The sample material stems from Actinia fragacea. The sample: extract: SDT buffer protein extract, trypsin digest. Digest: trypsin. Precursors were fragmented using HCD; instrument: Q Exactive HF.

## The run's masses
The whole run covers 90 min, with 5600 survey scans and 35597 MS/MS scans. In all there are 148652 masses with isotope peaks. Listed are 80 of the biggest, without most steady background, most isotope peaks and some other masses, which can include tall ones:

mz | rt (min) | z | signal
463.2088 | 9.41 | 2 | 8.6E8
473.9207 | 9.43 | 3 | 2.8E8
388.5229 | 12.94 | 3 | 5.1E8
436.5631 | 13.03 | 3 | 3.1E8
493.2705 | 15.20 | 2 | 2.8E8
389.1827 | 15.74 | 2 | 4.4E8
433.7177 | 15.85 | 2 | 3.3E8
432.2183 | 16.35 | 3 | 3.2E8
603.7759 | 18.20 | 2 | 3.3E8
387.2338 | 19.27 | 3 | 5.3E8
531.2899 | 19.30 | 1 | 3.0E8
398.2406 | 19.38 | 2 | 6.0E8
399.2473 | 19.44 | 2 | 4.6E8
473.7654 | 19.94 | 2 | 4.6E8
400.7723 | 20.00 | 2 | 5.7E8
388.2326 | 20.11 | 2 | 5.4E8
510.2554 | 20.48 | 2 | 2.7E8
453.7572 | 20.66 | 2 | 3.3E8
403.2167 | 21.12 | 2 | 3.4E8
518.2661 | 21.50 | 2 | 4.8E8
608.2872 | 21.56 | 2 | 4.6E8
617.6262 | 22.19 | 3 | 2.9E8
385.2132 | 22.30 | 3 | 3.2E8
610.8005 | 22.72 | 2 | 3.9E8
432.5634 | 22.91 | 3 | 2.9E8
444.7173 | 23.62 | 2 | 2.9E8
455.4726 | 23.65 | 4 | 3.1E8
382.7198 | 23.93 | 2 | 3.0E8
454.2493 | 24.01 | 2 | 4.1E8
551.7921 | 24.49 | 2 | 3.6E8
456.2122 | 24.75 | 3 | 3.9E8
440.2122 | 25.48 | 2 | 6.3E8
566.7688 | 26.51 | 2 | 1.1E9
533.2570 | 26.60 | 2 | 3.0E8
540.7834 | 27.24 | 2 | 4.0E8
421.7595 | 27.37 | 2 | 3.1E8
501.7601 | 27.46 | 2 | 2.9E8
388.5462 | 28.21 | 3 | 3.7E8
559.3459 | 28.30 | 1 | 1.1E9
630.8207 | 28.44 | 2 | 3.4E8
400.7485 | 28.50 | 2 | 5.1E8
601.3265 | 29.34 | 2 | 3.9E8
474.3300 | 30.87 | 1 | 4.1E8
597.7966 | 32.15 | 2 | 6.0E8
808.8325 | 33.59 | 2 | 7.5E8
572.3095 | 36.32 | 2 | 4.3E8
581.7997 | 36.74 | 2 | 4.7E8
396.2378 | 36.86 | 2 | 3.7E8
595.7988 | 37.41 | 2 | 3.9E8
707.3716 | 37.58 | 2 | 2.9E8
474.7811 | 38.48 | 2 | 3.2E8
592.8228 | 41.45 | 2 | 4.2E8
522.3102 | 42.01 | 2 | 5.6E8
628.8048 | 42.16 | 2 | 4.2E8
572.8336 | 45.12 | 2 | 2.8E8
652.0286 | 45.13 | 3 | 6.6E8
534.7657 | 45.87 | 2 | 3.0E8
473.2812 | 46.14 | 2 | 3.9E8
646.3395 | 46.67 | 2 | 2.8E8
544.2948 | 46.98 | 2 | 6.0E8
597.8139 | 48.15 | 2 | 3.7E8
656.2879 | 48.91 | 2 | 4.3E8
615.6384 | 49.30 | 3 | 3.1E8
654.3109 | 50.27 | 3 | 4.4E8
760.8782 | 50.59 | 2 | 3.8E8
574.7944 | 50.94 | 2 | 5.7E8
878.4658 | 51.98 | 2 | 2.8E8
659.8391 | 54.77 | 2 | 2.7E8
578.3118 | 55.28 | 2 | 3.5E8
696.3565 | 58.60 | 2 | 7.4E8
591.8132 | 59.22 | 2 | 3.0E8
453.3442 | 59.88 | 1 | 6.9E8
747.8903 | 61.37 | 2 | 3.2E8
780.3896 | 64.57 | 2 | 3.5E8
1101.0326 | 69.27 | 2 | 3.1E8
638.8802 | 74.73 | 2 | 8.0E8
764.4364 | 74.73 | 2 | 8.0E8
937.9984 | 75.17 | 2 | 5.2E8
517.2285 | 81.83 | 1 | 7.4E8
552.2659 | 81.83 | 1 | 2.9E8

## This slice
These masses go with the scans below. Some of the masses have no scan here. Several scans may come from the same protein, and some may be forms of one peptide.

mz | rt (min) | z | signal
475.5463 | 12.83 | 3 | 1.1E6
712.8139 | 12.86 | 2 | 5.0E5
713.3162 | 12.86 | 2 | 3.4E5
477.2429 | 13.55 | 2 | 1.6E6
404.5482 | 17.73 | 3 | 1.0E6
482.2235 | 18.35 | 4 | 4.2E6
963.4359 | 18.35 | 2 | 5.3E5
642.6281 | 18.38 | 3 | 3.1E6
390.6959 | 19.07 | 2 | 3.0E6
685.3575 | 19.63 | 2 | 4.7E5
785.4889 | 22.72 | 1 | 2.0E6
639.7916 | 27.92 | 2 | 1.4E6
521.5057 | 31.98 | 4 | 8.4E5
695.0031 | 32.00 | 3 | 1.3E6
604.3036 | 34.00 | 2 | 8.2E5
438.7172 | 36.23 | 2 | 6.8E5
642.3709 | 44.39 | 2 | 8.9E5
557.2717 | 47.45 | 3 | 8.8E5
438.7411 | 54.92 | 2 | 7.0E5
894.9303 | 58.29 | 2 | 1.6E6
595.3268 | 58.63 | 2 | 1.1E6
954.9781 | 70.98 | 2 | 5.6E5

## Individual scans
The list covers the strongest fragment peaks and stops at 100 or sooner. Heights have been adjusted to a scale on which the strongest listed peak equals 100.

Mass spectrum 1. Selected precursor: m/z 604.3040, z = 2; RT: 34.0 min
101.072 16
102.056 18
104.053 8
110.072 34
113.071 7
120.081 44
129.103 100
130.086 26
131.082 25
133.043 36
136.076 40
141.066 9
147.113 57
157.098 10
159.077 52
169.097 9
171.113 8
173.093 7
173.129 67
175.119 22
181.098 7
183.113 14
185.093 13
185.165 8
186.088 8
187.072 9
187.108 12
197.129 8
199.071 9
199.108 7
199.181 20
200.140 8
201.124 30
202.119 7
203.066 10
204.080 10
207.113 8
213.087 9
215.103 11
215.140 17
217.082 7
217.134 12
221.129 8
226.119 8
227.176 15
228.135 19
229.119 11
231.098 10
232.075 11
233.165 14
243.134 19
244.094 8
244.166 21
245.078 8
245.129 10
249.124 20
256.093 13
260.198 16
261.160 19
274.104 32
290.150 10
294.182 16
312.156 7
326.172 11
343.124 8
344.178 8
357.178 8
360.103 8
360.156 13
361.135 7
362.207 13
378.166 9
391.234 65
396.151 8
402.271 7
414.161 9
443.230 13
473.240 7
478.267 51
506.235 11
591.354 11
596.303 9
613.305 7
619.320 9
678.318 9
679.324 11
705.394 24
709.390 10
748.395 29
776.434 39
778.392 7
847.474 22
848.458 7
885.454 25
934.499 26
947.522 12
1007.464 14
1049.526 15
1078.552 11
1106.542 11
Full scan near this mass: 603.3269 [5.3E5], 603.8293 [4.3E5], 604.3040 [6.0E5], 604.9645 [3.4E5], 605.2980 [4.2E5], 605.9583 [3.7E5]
Interpreted peaks: y1 = 147.113; y2 = 294.182; y3 = 391.234; y4 = 478.267; y5 = 591.354; y6 = 705.394; y7 = 776.434; y8 = 847.474; y9 = 934.499; y10 = 1049.526; y11 = 1106.542; b2 = 159.077; b3 = 274.104; b4 = 361.135; y1-H2O = 129.103; y1-NH3 = 130.086; b2-H2O = 141.066; b3-H2O = 256.093; b4-H2O = 343.124; b5-H2O = 414.161; a2 = 131.082; imm(F) = 120.081
Putative IDs:
1. TGDSAANISPFK (confidence 99%)

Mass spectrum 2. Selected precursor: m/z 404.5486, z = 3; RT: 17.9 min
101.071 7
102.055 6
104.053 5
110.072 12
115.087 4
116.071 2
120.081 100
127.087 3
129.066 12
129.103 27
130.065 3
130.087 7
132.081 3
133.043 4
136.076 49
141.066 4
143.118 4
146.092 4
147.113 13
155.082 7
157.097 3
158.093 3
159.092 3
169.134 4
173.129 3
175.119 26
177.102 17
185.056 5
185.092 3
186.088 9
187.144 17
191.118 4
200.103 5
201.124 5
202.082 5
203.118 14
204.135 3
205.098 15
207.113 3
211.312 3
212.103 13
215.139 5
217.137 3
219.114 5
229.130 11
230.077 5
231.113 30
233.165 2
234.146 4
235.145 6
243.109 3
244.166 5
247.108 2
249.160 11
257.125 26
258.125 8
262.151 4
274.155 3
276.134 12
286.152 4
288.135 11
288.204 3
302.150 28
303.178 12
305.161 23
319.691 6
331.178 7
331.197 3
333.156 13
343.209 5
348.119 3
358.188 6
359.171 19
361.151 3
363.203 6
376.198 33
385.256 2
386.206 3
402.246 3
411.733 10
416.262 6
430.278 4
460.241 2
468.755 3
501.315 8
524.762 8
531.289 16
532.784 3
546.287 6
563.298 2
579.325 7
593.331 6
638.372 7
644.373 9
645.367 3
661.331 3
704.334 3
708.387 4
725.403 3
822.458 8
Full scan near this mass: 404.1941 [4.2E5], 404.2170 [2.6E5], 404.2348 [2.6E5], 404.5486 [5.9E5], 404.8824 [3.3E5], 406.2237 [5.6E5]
Interpreted peaks: y1 = 175.119; y4 = 430.278; y5 = 501.315; y6 = 638.372; y6^2 = 319.691; y7 = 725.403; y7^2 = 363.203; y8 = 822.458; y8^2 = 411.733; y9^2 = 468.755; y11^2 = 532.784; b2 = 205.098; b3 = 276.134; y1-NH3 = 158.093; y9-NH3^2 = 460.241; b3-H2O = 258.125; a2 = 177.102; internal GAN = 243.109; imm(H) = 110.072; imm(F) = 120.081
Putative IDs:
1. FGANPSHAVVGR (confidence 99%)

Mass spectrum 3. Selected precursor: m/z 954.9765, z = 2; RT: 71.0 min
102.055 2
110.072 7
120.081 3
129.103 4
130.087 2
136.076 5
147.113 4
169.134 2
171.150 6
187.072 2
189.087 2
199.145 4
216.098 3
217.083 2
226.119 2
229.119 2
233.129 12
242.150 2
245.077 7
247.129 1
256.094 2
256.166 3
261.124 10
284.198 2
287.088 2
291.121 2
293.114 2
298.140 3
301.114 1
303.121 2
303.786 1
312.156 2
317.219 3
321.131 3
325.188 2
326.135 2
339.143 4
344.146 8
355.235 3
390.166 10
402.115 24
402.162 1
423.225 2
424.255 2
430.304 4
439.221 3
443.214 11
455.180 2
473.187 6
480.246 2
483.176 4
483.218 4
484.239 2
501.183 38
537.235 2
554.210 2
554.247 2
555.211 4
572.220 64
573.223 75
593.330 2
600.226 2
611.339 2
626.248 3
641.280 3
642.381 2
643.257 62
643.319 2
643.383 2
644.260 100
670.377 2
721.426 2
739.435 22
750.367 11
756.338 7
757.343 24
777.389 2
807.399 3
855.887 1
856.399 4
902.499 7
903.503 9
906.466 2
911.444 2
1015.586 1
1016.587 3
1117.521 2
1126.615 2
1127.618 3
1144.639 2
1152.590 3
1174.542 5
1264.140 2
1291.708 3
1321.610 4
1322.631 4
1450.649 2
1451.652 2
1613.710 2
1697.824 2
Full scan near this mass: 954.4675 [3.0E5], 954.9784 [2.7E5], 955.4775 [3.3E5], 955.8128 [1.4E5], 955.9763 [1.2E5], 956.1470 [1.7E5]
Interpreted peaks: y1 = 147.113; y3 = 317.219; y4 = 430.304; y6 = 642.381; y7 = 739.435; y8 = 902.499; y9 = 1015.586; b2 = 217.083; y1-H2O = 129.103; y1-NH3 = 130.087; y7-H2O = 721.426; y10-NH3 = 1126.615; b3-H2O = 256.094; b6-H2O = 600.226; a2 = 189.087; imm(E) = 102.055; imm(F) = 120.081; imm(Y) = 136.076; y6 iso1 = 643.383; y8 iso1 = 903.503; y9 iso1 = 1016.587; y10-NH3 iso1 = 1127.618
Putative IDs:
1. DTGENTFQIYPPDIGIK selected as M+1 (confidence 75%)
2. DTGENTFQ[Deamidated]IYPPDIGIK (confidence 10%)
The extra dalton could be deamidation or an isotope peak.

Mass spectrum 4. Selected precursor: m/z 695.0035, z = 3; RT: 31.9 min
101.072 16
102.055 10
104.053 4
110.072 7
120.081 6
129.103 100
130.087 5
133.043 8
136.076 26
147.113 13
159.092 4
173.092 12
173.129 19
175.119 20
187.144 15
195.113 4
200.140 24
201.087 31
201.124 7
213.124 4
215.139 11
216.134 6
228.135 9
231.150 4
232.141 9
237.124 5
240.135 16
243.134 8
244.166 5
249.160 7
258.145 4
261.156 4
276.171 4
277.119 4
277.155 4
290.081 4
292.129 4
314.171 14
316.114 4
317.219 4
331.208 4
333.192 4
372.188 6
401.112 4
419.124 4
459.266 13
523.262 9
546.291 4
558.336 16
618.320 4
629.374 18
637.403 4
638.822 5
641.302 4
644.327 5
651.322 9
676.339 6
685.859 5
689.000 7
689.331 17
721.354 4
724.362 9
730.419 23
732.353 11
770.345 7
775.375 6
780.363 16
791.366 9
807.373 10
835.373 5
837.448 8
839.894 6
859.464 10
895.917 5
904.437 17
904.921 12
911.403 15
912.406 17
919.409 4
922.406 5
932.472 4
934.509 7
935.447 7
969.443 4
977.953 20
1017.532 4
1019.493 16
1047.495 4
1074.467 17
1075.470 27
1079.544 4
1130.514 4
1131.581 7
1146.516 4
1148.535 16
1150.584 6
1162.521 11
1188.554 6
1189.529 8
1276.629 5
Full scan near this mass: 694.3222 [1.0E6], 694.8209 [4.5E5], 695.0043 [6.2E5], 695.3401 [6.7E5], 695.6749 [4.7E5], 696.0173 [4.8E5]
Interpreted peaks: y1 = 175.119; y2 = 232.141; y3 = 331.208; y4 = 459.266; y5 = 558.336; y6 = 629.374; y7 = 730.419; y8 = 859.464; y9 = 1019.493; y10 = 1148.535; y11 = 1276.629; y11^2 = 638.822; y13^2 = 775.375; y14^2 = 839.894; y16^2 = 977.953; b2 = 276.171; b6 = 807.373; y10-H2O = 1130.514; y15-NH3^2 = 895.917; y16-NH3^2 = 969.443; parent-H2O^3 = 689.000; parent-NH3^3 = 689.331; internal EEC[Carbamidomethyl]-H2O = 401.112; internal EEC[Carbamidomethyl] = 419.124; imm(Q) = 101.072; imm(E) = 102.055; imm(F) = 120.081; imm(C(cam)) = 133.043
Putative IDs:
1. KFEEC[Carbamidomethyl]LKEC[Carbamidomethyl]ETAVQVGR (confidence 99%)
Probable second peptide in the scan: HEFQVEMTC[Carbamidomethyl]SGC[Carbamidomethyl]SGAVER, 3+, precursor 695.29. Ions: y6 = 618.320; b5 = 641.302; b6 = 770.345; y8 = 835.373; y9 = 922.406

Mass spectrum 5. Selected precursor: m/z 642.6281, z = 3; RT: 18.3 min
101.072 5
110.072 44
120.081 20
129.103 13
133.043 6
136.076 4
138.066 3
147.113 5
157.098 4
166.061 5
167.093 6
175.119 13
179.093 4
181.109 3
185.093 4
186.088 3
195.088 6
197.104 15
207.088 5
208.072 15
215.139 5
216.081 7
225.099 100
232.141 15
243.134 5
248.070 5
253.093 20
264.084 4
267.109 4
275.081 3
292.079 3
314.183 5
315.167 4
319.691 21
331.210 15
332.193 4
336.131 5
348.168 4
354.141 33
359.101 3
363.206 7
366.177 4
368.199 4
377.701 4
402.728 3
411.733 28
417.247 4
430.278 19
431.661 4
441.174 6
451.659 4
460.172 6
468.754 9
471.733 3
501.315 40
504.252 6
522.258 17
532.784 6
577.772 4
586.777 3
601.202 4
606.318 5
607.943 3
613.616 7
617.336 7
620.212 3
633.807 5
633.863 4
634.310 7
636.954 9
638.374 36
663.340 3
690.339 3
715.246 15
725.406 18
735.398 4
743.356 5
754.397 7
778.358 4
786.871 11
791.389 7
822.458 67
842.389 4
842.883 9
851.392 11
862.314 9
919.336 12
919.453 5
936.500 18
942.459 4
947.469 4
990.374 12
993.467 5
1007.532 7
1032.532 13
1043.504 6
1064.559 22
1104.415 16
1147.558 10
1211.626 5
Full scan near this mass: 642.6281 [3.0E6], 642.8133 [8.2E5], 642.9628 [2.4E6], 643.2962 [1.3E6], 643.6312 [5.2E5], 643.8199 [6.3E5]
Against scan 2, this peptide measures about 714.24 Da heavier. Recurring here: scan 2's y6, y6^2, y7, y7^2, y8, y8^2, y9^2 and y11^2. Shifted by that mass: that scan's b2 to 919.336 (b8 here), b3 to 990.374 (b9 here).
Interpreted peaks: y1 = 175.119; y2 = 232.141; y3 = 331.210; y4 = 430.278; y5 = 501.315; y6 = 638.374; y6^2 = 319.691; y7 = 725.406; y7^2 = 363.206; y8 = 822.458; y8^2 = 411.733; y9 = 936.500; y9^2 = 468.754; y10 = 1007.532; y11 = 1064.559; y11^2 = 532.784; y12 = 1211.626; y12^2 = 606.318; y13^2 = 663.340; y14^2 = 743.356; y15^2 = 786.871; y16^2 = 851.392; y17^3 = 613.616; b2 = 225.099; b3 = 354.141; b4 = 441.174; b5 = 601.202; b6 = 715.246; b7 = 862.314; b7^2 = 431.661; b8 = 919.336; b8^2 = 460.172; b9 = 990.374; b10 = 1104.415; y3-NH3 = 314.183; y8-H2O^2 = 402.728; y15-NH3^2 = 778.358; y16-H2O^2 = 842.389; y16-NH3^2 = 842.883; b2-H2O = 207.088; b3-H2O = 336.131; b8-NH3^2 = 451.659; a2 = 197.104; parent-NH3^3 = 636.954; internal VG-CO = 129.103; internal VG = 157.098; internal PS = 185.093; internal AN = 186.088; internal SC[Carbamidomethyl] = 248.070; internal HE = 267.109; internal C[Carbamidomethyl]N = 275.081; imm(H) = 110.072; imm(F) = 120.081; imm(C(cam)) = 133.043
Putative IDs:
1. SHESC[Carbamidomethyl]NFGANPSHAVVGR (confidence 99%)

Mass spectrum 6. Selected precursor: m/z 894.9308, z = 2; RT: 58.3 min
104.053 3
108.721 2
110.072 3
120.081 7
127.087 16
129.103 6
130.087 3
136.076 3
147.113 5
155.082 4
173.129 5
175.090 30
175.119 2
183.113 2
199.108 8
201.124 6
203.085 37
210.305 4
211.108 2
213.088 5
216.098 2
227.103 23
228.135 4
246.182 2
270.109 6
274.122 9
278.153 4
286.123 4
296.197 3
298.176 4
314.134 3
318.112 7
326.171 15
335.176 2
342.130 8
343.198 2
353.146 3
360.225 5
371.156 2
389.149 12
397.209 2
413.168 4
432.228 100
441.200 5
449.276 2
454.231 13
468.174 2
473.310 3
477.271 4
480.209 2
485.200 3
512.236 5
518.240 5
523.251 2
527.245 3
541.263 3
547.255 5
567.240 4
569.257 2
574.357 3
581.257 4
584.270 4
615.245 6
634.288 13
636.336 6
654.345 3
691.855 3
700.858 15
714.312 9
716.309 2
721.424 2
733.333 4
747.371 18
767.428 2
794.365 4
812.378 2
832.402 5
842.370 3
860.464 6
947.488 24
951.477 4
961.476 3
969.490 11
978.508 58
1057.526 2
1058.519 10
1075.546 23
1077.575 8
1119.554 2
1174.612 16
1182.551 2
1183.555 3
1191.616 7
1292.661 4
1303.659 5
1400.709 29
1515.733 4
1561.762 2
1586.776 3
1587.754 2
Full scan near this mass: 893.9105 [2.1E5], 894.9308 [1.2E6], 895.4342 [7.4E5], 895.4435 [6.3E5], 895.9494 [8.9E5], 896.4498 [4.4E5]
Interpreted peaks: y1 = 147.113; y2 = 278.153; y3 = 335.176; y4 = 432.228; y5 = 547.255; y6 = 634.288; y7 = 747.371; y9 = 947.488; y10 = 1075.546; y11 = 1174.612; y12 = 1303.659; y13 = 1400.709; y13^2 = 700.858; y14 = 1515.733; y15 = 1586.776; b2 = 203.085; b3 = 274.122; b4 = 389.149; b6 = 615.245; b7 = 714.312; b8 = 842.370; y1-H2O = 129.103; y1-NH3 = 130.087; y10-NH3 = 1058.519; y13-H2O^2 = 691.855; a2 = 175.090; internal PG-CO = 127.087; internal PG = 155.082; internal SI-CO = 173.129; internal SI-H2O = 183.113; internal PE-CO = 199.108; internal SI = 201.124; internal DP = 213.088; internal QS = 216.098; internal PE = 227.103; internal VQ = 228.135; internal DPG = 270.109; internal PGM = 286.123; internal MAD = 318.112; internal PEV = 326.171; internal DPE = 342.130; internal ADPE = 413.168; internal DPEV = 441.200; internal PEVQ = 454.231; internal PEVQS = 541.263; internal PEVQSI = 654.345; imm(M) = 104.053
Putative IDs:
1. AMADPEVQSILSDPGMK (confidence 99%)
Probable second peptide in the scan: EVGPDTNVPC[Carbamidomethyl]FTLNVK, 2+, precursor 895.44. Ions: y2 = 246.182; y3 = 360.225; y4 = 473.310; y5 = 574.357; y6 = 721.424; b8 = 812.378; y8 = 978.508; y9 = 1077.575; y10 = 1191.616; y11 = 1292.661; y14 = 1561.762

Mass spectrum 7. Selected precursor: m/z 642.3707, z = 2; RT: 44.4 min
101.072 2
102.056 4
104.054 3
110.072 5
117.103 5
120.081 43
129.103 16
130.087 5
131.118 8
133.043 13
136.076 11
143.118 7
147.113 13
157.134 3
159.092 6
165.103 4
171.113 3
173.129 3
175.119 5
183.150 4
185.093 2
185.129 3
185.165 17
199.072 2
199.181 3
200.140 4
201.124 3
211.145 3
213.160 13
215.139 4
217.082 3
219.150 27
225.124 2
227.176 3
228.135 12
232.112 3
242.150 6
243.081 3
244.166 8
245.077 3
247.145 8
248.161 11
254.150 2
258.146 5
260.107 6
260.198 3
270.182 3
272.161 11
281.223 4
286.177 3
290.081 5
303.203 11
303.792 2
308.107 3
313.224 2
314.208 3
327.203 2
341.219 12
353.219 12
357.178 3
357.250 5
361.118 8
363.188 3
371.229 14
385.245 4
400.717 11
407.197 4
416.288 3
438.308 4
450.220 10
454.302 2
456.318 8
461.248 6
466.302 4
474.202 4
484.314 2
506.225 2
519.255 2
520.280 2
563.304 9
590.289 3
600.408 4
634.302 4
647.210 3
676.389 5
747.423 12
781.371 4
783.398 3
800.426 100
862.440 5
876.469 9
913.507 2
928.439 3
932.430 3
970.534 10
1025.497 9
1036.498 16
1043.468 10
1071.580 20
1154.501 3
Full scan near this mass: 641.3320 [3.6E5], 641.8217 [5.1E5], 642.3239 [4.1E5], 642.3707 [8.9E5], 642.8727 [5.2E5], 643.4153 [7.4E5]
Interpreted peaks: y1 = 175.119; y4 = 461.248; y5 = 590.289; y7 = 800.426; y7^2 = 400.717; y8 = 913.507; y9 = 970.534; y10 = 1071.580; b2 = 213.160; b3 = 314.208; b4 = 371.229; b5 = 484.314; y7-NH3 = 783.398; b4-H2O = 353.219; b5-H2O = 466.302; a2 = 185.165; a5 = 456.318; internal LTG-H2O = 254.150; internal LTG = 272.161; internal LTGI = 385.245; imm(Q) = 101.072; imm(E) = 102.056
Putative IDs:
1. VLTGIPLETGQR (confidence 99%)
Probable second peptide in the scan: VC[Carbamidomethyl]YDNIIMEK, 2+, precursor 642.80. Ions: y1 = 147.113; b2 = 260.107; y3 = 407.197; y4 = 520.280; y7 = 862.440; y8 = 1025.497

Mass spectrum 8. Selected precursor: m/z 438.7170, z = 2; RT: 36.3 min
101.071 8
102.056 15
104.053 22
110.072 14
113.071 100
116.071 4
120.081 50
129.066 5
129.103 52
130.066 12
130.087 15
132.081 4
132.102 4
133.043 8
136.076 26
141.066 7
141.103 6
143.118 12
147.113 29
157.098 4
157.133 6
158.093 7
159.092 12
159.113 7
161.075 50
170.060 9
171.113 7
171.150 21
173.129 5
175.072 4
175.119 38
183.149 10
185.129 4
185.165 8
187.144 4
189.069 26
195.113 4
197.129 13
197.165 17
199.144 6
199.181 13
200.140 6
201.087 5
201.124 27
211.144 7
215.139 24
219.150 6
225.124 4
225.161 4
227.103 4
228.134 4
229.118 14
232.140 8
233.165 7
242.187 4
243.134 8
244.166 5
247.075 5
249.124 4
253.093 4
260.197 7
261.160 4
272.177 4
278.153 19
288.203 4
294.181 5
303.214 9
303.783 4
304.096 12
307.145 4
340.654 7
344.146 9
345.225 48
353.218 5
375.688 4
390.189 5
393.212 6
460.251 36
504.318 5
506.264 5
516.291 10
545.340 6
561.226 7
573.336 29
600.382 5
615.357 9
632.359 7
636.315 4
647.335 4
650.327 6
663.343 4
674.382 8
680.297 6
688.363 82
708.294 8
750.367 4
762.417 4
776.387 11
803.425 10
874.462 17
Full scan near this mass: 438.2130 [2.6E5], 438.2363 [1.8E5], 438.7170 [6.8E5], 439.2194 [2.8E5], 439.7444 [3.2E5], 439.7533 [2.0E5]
Interpreted peaks: y1 = 175.119; y2 = 232.140; y3 = 345.225; y4 = 460.251; y5 = 573.336; y6 = 688.363; b2 = 189.069; b3 = 304.096; y1-NH3 = 158.093; a2 = 161.075; internal DLD = 344.146; imm(M) = 104.053
Putative IDs:
1. GMDLDIGR (confidence 99%)

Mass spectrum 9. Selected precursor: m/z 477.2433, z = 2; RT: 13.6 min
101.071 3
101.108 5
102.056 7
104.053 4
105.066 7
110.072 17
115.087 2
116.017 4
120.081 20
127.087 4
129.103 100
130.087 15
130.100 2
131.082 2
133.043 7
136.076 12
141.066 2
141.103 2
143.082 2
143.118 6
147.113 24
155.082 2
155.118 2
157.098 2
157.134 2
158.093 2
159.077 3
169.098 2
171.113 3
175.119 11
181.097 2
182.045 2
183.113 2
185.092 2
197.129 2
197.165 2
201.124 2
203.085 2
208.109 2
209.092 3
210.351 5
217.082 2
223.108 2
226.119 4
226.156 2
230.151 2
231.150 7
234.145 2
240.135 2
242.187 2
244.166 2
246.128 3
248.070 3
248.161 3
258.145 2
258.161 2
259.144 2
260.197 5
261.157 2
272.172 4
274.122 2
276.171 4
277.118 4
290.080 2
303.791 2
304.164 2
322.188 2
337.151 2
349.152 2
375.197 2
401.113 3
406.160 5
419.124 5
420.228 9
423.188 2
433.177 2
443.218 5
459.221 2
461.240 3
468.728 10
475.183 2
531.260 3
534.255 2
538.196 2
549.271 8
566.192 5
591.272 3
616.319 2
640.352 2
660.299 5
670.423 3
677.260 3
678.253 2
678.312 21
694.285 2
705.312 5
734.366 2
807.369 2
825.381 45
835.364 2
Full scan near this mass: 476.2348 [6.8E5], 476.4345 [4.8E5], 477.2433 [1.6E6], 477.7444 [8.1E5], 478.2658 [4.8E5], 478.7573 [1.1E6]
Against scan 4, the neutral mass is about 1129.52 Da lighter. The peaks in common include that scan's b2 and b6. Shifted by that mass: scan 4's y11 to 147.113 (y1 here).
Interpreted peaks: y1 = 147.113; y2 = 260.197; y3 = 420.228; y4 = 549.271; y5 = 678.312; y6 = 825.381; b2 = 276.171; b4 = 534.255; b5 = 694.285; b6 = 807.369; y1-H2O = 129.103; y1-NH3 = 130.087; y2-H2O = 242.187; y4-H2O = 531.260; y5-H2O = 660.299; b2-H2O = 258.161; b2-NH3 = 259.144; b5-NH3 = 677.260; a1 = 101.108; parent-NH3^2 = 468.728; internal EEC[Carbamidomethyl]-H2O = 401.113; internal FEE = 406.160; internal EEC[Carbamidomethyl] = 419.124; internal FEEC[Carbamidomethyl] = 566.192; imm(E) = 102.056; imm(F) = 120.081; imm(C(cam)) = 133.043
Putative IDs:
1. KFEEC[Carbamidomethyl]LK (confidence 99%)

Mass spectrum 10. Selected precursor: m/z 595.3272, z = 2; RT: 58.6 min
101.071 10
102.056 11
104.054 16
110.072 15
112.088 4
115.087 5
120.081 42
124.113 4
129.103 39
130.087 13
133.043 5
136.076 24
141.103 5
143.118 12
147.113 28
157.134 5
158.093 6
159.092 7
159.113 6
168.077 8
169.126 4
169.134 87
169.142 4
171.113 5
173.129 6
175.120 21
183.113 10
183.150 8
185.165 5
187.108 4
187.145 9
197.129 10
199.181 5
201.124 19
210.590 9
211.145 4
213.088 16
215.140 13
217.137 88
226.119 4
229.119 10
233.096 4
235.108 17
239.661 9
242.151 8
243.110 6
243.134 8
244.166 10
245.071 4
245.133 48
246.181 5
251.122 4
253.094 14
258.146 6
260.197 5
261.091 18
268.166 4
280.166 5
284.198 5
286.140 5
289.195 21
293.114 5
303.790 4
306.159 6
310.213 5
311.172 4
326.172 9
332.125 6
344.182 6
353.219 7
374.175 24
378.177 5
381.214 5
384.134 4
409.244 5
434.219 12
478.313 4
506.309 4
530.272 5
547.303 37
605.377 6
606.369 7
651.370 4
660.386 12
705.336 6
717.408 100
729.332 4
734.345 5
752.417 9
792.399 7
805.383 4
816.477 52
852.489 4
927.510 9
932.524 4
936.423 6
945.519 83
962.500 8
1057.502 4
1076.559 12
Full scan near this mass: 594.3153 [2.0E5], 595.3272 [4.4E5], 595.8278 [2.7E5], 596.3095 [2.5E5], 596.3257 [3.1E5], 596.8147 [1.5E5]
Interpreted peaks: y1 = 175.120; y2 = 306.159; y3 = 434.219; y4 = 547.303; y5 = 660.386; y6 = 717.408; y7 = 816.477; y8 = 945.519; y9 = 1076.559; b2 = 245.133; b3 = 374.175; y1-NH3 = 158.093; y8-H2O = 927.510; a2 = 217.137; internal GI-CO = 143.118; internal GI = 171.113; internal EV-CO = 201.124; internal EV = 229.119; internal ME-CO = 233.096; internal LQ = 242.151; internal ME = 261.091; internal GIL = 284.198; internal EVG = 286.140; imm(Q) = 101.071; imm(E) = 102.056; imm(M) = 104.054; imm(R-NH3) = 112.088
Putative IDs:
1. LMEVGILQMR (confidence 99%)

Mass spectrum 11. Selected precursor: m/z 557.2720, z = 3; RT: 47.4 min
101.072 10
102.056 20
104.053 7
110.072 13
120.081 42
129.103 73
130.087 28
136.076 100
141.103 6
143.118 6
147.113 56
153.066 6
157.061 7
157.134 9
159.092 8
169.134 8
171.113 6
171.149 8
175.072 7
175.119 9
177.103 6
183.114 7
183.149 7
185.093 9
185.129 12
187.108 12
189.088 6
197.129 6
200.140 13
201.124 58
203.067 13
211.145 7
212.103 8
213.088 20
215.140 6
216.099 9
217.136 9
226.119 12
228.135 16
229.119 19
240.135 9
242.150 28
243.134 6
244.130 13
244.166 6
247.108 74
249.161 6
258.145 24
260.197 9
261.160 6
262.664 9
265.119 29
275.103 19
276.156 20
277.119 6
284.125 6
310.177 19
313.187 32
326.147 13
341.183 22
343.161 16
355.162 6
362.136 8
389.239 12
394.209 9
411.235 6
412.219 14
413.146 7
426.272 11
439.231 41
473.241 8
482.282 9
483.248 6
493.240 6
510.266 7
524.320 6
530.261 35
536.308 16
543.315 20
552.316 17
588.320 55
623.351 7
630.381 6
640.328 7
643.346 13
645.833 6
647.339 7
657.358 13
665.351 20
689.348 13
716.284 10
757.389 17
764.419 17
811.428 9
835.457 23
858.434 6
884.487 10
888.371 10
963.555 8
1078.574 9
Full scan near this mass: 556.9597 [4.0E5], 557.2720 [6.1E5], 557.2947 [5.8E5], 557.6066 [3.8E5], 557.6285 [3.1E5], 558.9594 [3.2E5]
Interpreted peaks: y1 = 147.113; y2 = 276.156; y3 = 389.239; y4 = 536.308; y5 = 665.351; y6 = 764.419; y7 = 835.457; y8 = 963.555; y8^2 = 482.282; y9 = 1078.574; y10^2 = 588.320; y11^2 = 645.833; y12^2 = 689.348; y1-H2O = 129.103; y1-NH3 = 130.087; y2-H2O = 258.145; y5-H2O = 647.339; b2-H2O = 275.103; b3-H2O = 362.136; b8-H2O = 888.371; a1 = 102.056; a2 = 265.119; internal PDK = 341.183; internal PDKA = 412.219; internal PDKAVE = 640.328; imm(F) = 120.081; imm(Y) = 136.076
Putative IDs:
1. EYSDPDKAVEFLEK (confidence 99%)

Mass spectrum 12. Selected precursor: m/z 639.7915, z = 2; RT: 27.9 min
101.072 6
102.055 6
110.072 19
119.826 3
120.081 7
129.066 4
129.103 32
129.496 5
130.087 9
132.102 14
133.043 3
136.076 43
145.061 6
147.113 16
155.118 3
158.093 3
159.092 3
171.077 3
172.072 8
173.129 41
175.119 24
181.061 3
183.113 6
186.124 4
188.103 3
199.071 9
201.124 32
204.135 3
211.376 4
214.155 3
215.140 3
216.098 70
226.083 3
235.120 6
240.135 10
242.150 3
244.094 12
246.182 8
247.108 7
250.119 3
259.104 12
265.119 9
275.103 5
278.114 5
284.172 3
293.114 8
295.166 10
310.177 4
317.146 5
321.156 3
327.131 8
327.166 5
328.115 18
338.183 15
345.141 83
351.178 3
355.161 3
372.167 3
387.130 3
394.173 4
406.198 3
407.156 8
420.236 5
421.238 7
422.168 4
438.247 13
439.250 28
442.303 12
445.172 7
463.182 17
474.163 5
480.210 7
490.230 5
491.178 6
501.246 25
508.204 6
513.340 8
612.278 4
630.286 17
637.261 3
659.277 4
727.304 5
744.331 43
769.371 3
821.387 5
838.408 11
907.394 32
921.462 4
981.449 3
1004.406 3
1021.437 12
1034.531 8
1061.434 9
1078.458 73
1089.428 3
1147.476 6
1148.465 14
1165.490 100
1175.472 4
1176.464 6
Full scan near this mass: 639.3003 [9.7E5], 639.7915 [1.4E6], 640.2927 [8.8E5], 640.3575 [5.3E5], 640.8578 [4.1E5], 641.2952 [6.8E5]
Interpreted peaks: y1 = 175.119; y2 = 338.183; y3 = 501.246; y4 = 630.286; y5 = 744.331; y6 = 907.394; y7 = 1021.437; y8 = 1078.458; y9 = 1165.490; b2 = 201.124; y1-NH3 = 158.093; y2-NH3 = 321.156; y4-H2O = 612.278; y5-NH3 = 727.304; y7-NH3 = 1004.406; y8-NH3 = 1061.434; y9-H2O = 1147.476; y9-NH3 = 1148.465; b2-H2O = 183.113; b3-H2O = 240.135; b4-NH3 = 355.161; a2 = 173.129; internal SG = 145.061; internal GN = 172.072; internal NE-CO = 216.098; internal NE-H2O = 226.083; internal NE = 244.094; internal NY-CO = 250.119; internal SGN = 259.104; internal EY-CO = 265.119; internal EY-H2O = 275.103; internal NY = 278.114; internal EY = 293.114; internal YY = 327.131; internal YNE = 407.156; internal SGNY = 422.168; imm(E) = 102.055; imm(Y) = 136.076
Putative IDs:
1. ISGNYNEYYR (confidence 99%)

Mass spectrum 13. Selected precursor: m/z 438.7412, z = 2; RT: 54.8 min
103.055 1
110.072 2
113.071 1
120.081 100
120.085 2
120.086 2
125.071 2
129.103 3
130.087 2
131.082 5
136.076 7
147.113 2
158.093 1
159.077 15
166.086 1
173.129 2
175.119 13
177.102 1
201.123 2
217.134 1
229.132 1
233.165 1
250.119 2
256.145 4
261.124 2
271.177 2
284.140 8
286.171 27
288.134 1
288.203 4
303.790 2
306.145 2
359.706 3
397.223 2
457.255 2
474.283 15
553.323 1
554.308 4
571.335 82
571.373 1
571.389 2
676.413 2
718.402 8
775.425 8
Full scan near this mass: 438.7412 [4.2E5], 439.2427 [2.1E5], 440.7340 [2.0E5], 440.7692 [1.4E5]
Interpreted peaks: y1 = 175.119; y2 = 288.203; y3 = 474.283; y4 = 571.335; y4^2 = 286.171; y5 = 718.402; y5^2 = 359.706; y6 = 775.425; b2 = 159.077; b3 = 306.145; y1-NH3 = 158.093; y2-NH3 = 271.177; y3-NH3 = 457.255; y4-H2O = 553.323; y4-NH3 = 554.308; b3-H2O = 288.134; a2 = 131.082; internal PW-CO = 256.145; internal PW = 284.140; internal PWL = 397.223; imm(F) = 120.081
Putative IDs:
1. TGFPWLR (confidence 99%)

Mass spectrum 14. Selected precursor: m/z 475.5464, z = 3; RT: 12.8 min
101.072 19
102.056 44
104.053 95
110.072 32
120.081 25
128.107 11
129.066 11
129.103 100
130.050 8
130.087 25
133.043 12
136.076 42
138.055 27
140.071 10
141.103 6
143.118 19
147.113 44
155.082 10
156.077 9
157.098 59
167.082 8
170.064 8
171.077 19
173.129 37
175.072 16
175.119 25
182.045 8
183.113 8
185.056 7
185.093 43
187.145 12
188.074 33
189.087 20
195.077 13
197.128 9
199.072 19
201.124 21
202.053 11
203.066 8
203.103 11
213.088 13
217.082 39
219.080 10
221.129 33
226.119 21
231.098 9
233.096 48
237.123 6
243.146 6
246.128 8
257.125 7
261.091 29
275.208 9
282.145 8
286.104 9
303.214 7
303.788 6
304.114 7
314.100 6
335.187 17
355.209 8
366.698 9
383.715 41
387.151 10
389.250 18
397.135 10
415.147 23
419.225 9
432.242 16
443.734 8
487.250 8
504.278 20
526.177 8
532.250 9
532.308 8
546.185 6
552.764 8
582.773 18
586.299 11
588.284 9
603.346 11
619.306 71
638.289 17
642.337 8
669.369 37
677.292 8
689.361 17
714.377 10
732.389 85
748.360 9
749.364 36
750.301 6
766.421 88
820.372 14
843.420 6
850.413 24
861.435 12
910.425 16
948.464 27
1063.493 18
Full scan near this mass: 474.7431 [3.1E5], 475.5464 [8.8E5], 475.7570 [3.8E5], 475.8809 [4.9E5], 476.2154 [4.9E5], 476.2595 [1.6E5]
Interpreted peaks: y1 = 147.113; y2 = 275.208; y3 = 389.250; y4 = 504.278; y5 = 619.306; y6 = 732.389; y6^2 = 366.698; y7 = 861.435; y8 = 948.464; y9 = 1063.493; y9^2 = 532.250; y10^2 = 582.773; b2 = 261.091; y1-H2O = 129.103; y1-NH3 = 130.087; y4-NH3 = 487.250; y6-H2O = 714.377; y7-H2O = 843.420; y11-H2O^2 = 638.289; b5-H2O = 546.185; a2 = 233.096; internal TDS-H2O = 286.104; internal TDS = 304.114; imm(E) = 102.056; imm(M) = 104.053
Putative IDs:
1. METDSELDDNKK (confidence 99%)

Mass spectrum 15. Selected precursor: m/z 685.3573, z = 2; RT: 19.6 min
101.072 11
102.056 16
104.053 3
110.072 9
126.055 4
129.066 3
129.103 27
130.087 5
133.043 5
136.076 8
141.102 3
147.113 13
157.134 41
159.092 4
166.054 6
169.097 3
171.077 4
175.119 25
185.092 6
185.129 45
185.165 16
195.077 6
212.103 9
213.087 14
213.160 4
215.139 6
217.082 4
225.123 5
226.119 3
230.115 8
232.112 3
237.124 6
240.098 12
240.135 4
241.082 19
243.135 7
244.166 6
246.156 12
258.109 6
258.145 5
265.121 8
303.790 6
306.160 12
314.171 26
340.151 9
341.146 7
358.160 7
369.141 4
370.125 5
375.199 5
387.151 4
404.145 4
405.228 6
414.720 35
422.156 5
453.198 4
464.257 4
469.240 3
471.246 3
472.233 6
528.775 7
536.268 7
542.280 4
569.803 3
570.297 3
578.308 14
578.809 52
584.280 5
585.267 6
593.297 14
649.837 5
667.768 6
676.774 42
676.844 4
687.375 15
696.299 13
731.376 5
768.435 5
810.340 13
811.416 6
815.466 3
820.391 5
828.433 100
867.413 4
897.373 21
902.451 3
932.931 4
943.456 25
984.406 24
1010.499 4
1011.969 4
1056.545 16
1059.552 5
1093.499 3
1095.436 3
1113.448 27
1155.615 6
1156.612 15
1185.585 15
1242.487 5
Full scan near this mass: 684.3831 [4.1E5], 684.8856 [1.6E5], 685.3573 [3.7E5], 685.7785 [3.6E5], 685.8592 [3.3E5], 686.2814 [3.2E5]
Interpreted peaks: y1 = 175.119; y2 = 246.156; y3 = 375.199; y6 = 731.376; y7 = 828.433; y7^2 = 414.720; y8 = 943.456; y8^2 = 472.233; y9 = 1056.545; y9^2 = 528.775; y10 = 1185.585; y10^2 = 593.297; y11^2 = 649.837; b2 = 185.129; b3 = 314.171; b5 = 542.280; b8 = 867.413; a2 = 157.134; parent-NH3^2 = 676.844; internal ELD-H2O = 340.151; internal ELD = 358.160; internal LELD = 471.246; imm(E) = 102.056
Putative IDs:
1. ALELDPNNKEAR (confidence 99%)
Probable second peptide in the scan: QEESSNC[Carbamidomethyl]MVMR, 2+, precursor 685.78. Ions: b2 = 258.109; y2 = 306.160; b3 = 387.151; y3 = 405.228; y4 = 536.268; y5 = 696.299; y6 = 810.340; y7 = 897.373; y8 = 984.406; y9 = 1113.448; y10 = 1242.487

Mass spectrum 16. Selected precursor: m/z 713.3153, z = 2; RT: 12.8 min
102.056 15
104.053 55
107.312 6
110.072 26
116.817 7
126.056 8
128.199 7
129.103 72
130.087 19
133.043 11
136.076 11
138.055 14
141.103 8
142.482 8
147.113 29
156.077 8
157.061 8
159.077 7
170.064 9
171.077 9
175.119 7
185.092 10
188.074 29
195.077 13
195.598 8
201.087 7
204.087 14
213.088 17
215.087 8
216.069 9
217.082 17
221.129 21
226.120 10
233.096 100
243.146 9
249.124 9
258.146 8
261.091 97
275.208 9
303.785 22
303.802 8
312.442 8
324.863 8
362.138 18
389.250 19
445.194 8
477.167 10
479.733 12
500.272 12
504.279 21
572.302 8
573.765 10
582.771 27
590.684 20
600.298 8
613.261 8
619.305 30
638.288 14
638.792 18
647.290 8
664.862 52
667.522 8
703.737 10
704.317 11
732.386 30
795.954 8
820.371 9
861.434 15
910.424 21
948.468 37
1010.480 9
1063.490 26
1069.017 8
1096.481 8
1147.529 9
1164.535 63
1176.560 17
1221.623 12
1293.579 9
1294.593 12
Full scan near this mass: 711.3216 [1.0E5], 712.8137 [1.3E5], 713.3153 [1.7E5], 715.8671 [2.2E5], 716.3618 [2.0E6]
Interpreted peaks: y1 = 147.113; y2 = 275.208; y3 = 389.250; y4 = 504.279; y5 = 619.305; y6 = 732.386; y7 = 861.434; y8 = 948.468; y9 = 1063.490; y10 = 1164.535; y10^2 = 582.771; y11 = 1293.579; y11^2 = 647.290; b2 = 261.091; b3 = 362.138; b4 = 477.167; y1-H2O = 129.103; y1-NH3 = 130.087; y10-NH3 = 1147.529; y10-H2O^2 = 573.765; y11-H2O^2 = 638.288; a2 = 233.096; internal TD = 217.082; internal NK = 243.146; internal DSEL = 445.194; imm(E) = 102.056; imm(M) = 104.053; y11-H2O^2 iso1 = 638.792; y11 iso1 = 1294.593
Putative IDs:
1. METDSELDDNKK selected as M+1 (confidence 99%)

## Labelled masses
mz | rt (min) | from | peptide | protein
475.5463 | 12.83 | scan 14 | METDSELDDNKK | Stress-induced-phosphoprotein 1 (A0A6P8I070)
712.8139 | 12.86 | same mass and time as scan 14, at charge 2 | METDSELDDNKK | Stress-induced-phosphoprotein 1 (A0A6P8I070)
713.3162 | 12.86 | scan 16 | METDSELDDNKK selected as M+1 | Stress-induced-phosphoprotein 1 (A0A6P8I070)
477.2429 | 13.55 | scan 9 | KFEEC[Carbamidomethyl]LK | Stress-induced-phosphoprotein 1 (A0A6P8I070)
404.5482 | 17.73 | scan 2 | FGANPSHAVVGR | Melanotransferrin-like (A0A6P8HPN3)
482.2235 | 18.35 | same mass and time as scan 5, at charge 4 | SHESC[Carbamidomethyl]NFGANPSHAVVGR | Melanotransferrin-like (A0A6P8HPN3)
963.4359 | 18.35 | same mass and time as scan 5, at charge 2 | SHESC[Carbamidomethyl]NFGANPSHAVVGR | Melanotransferrin-like (A0A6P8HPN3)
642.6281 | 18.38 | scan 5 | SHESC[Carbamidomethyl]NFGANPSHAVVGR | Melanotransferrin-like (A0A6P8HPN3)
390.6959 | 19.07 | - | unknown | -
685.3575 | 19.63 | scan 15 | ALELDPNNKEAR | Stress-induced-phosphoprotein 1 (A0A6P8I070)
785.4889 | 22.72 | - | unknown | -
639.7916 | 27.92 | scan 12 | ISGNYNEYYR | 26S proteasome non-ATPase regulatory subunit 13 (A0A6P8HMC1)
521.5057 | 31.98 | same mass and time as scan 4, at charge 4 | KFEEC[Carbamidomethyl]LKEC[Carbamidomethyl]ETAVQVGR | Stress-induced-phosphoprotein 1 (A0A6P8I070)
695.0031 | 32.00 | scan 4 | KFEEC[Carbamidomethyl]LKEC[Carbamidomethyl]ETAVQVGR | Stress-induced-phosphoprotein 1 (A0A6P8I070)
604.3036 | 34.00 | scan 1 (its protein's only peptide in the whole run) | TGDSAANISPFK | HSPB1-associated protein 1-like (A0A6P8IB51) (rests on one peptide)
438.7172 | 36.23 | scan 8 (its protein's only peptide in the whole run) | GMDLDIGR | Scaffold attachment factor B1-like isoform X1 (A0A6P8I6C1) (rests on one peptide)
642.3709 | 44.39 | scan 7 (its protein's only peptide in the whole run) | VLTGIPLETGQR | COP9 signalosome complex subunit 4 (A0A6P8HM42) (rests on one peptide)
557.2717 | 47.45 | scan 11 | EYSDPDKAVEFLEK | 26S proteasome non-ATPase regulatory subunit 13 (A0A6P8HMC1)
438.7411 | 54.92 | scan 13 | TGFPWLR | Endothelin-converting enzyme homolog (A0A6P8HLW9)
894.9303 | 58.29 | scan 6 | AMADPEVQSILSDPGMK | Stress-induced-phosphoprotein 1 (A0A6P8I070)
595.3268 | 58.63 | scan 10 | LMEVGILQMR | Stress-induced-phosphoprotein 1 (A0A6P8I070)
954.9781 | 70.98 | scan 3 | DTGENTFQIYPPDIGIK selected as M+1 (uncertain) | Endothelin-converting enzyme homolog (A0A6P8HLW9)

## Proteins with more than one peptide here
- Scans 2 and 5: 2 peptides of Melanotransferrin-like (LOC116294813, A0A6P8HPN3, Actinia tenebrosa). These scans cover residues 49-66 of its 174 residues.
- Scans 3 and 13: 2 peptides of Endothelin-converting enzyme homolog (LOC116293442, A0A6P8HLW9, Actinia tenebrosa). These scans cover residues 237-253 and 326-332 of its 764 residues.
- Scans 4, 6, 9, 10, 14, 15 and 16: 6 peptides of Stress-induced-phosphoprotein 1 (LOC116296946, A0A6P8I070, Actinia tenebrosa). These scans cover residues 222-233, 284-300, 464-475, 498-514 and 543-552 of its 552 residues.
- Scans 11 and 12: 2 peptides of 26S proteasome non-ATPase regulatory subunit 13 (LOC116293555, A0A6P8HMC1, Actinia tenebrosa). These scans cover residues 86-99 and 165-174 of its 275 residues.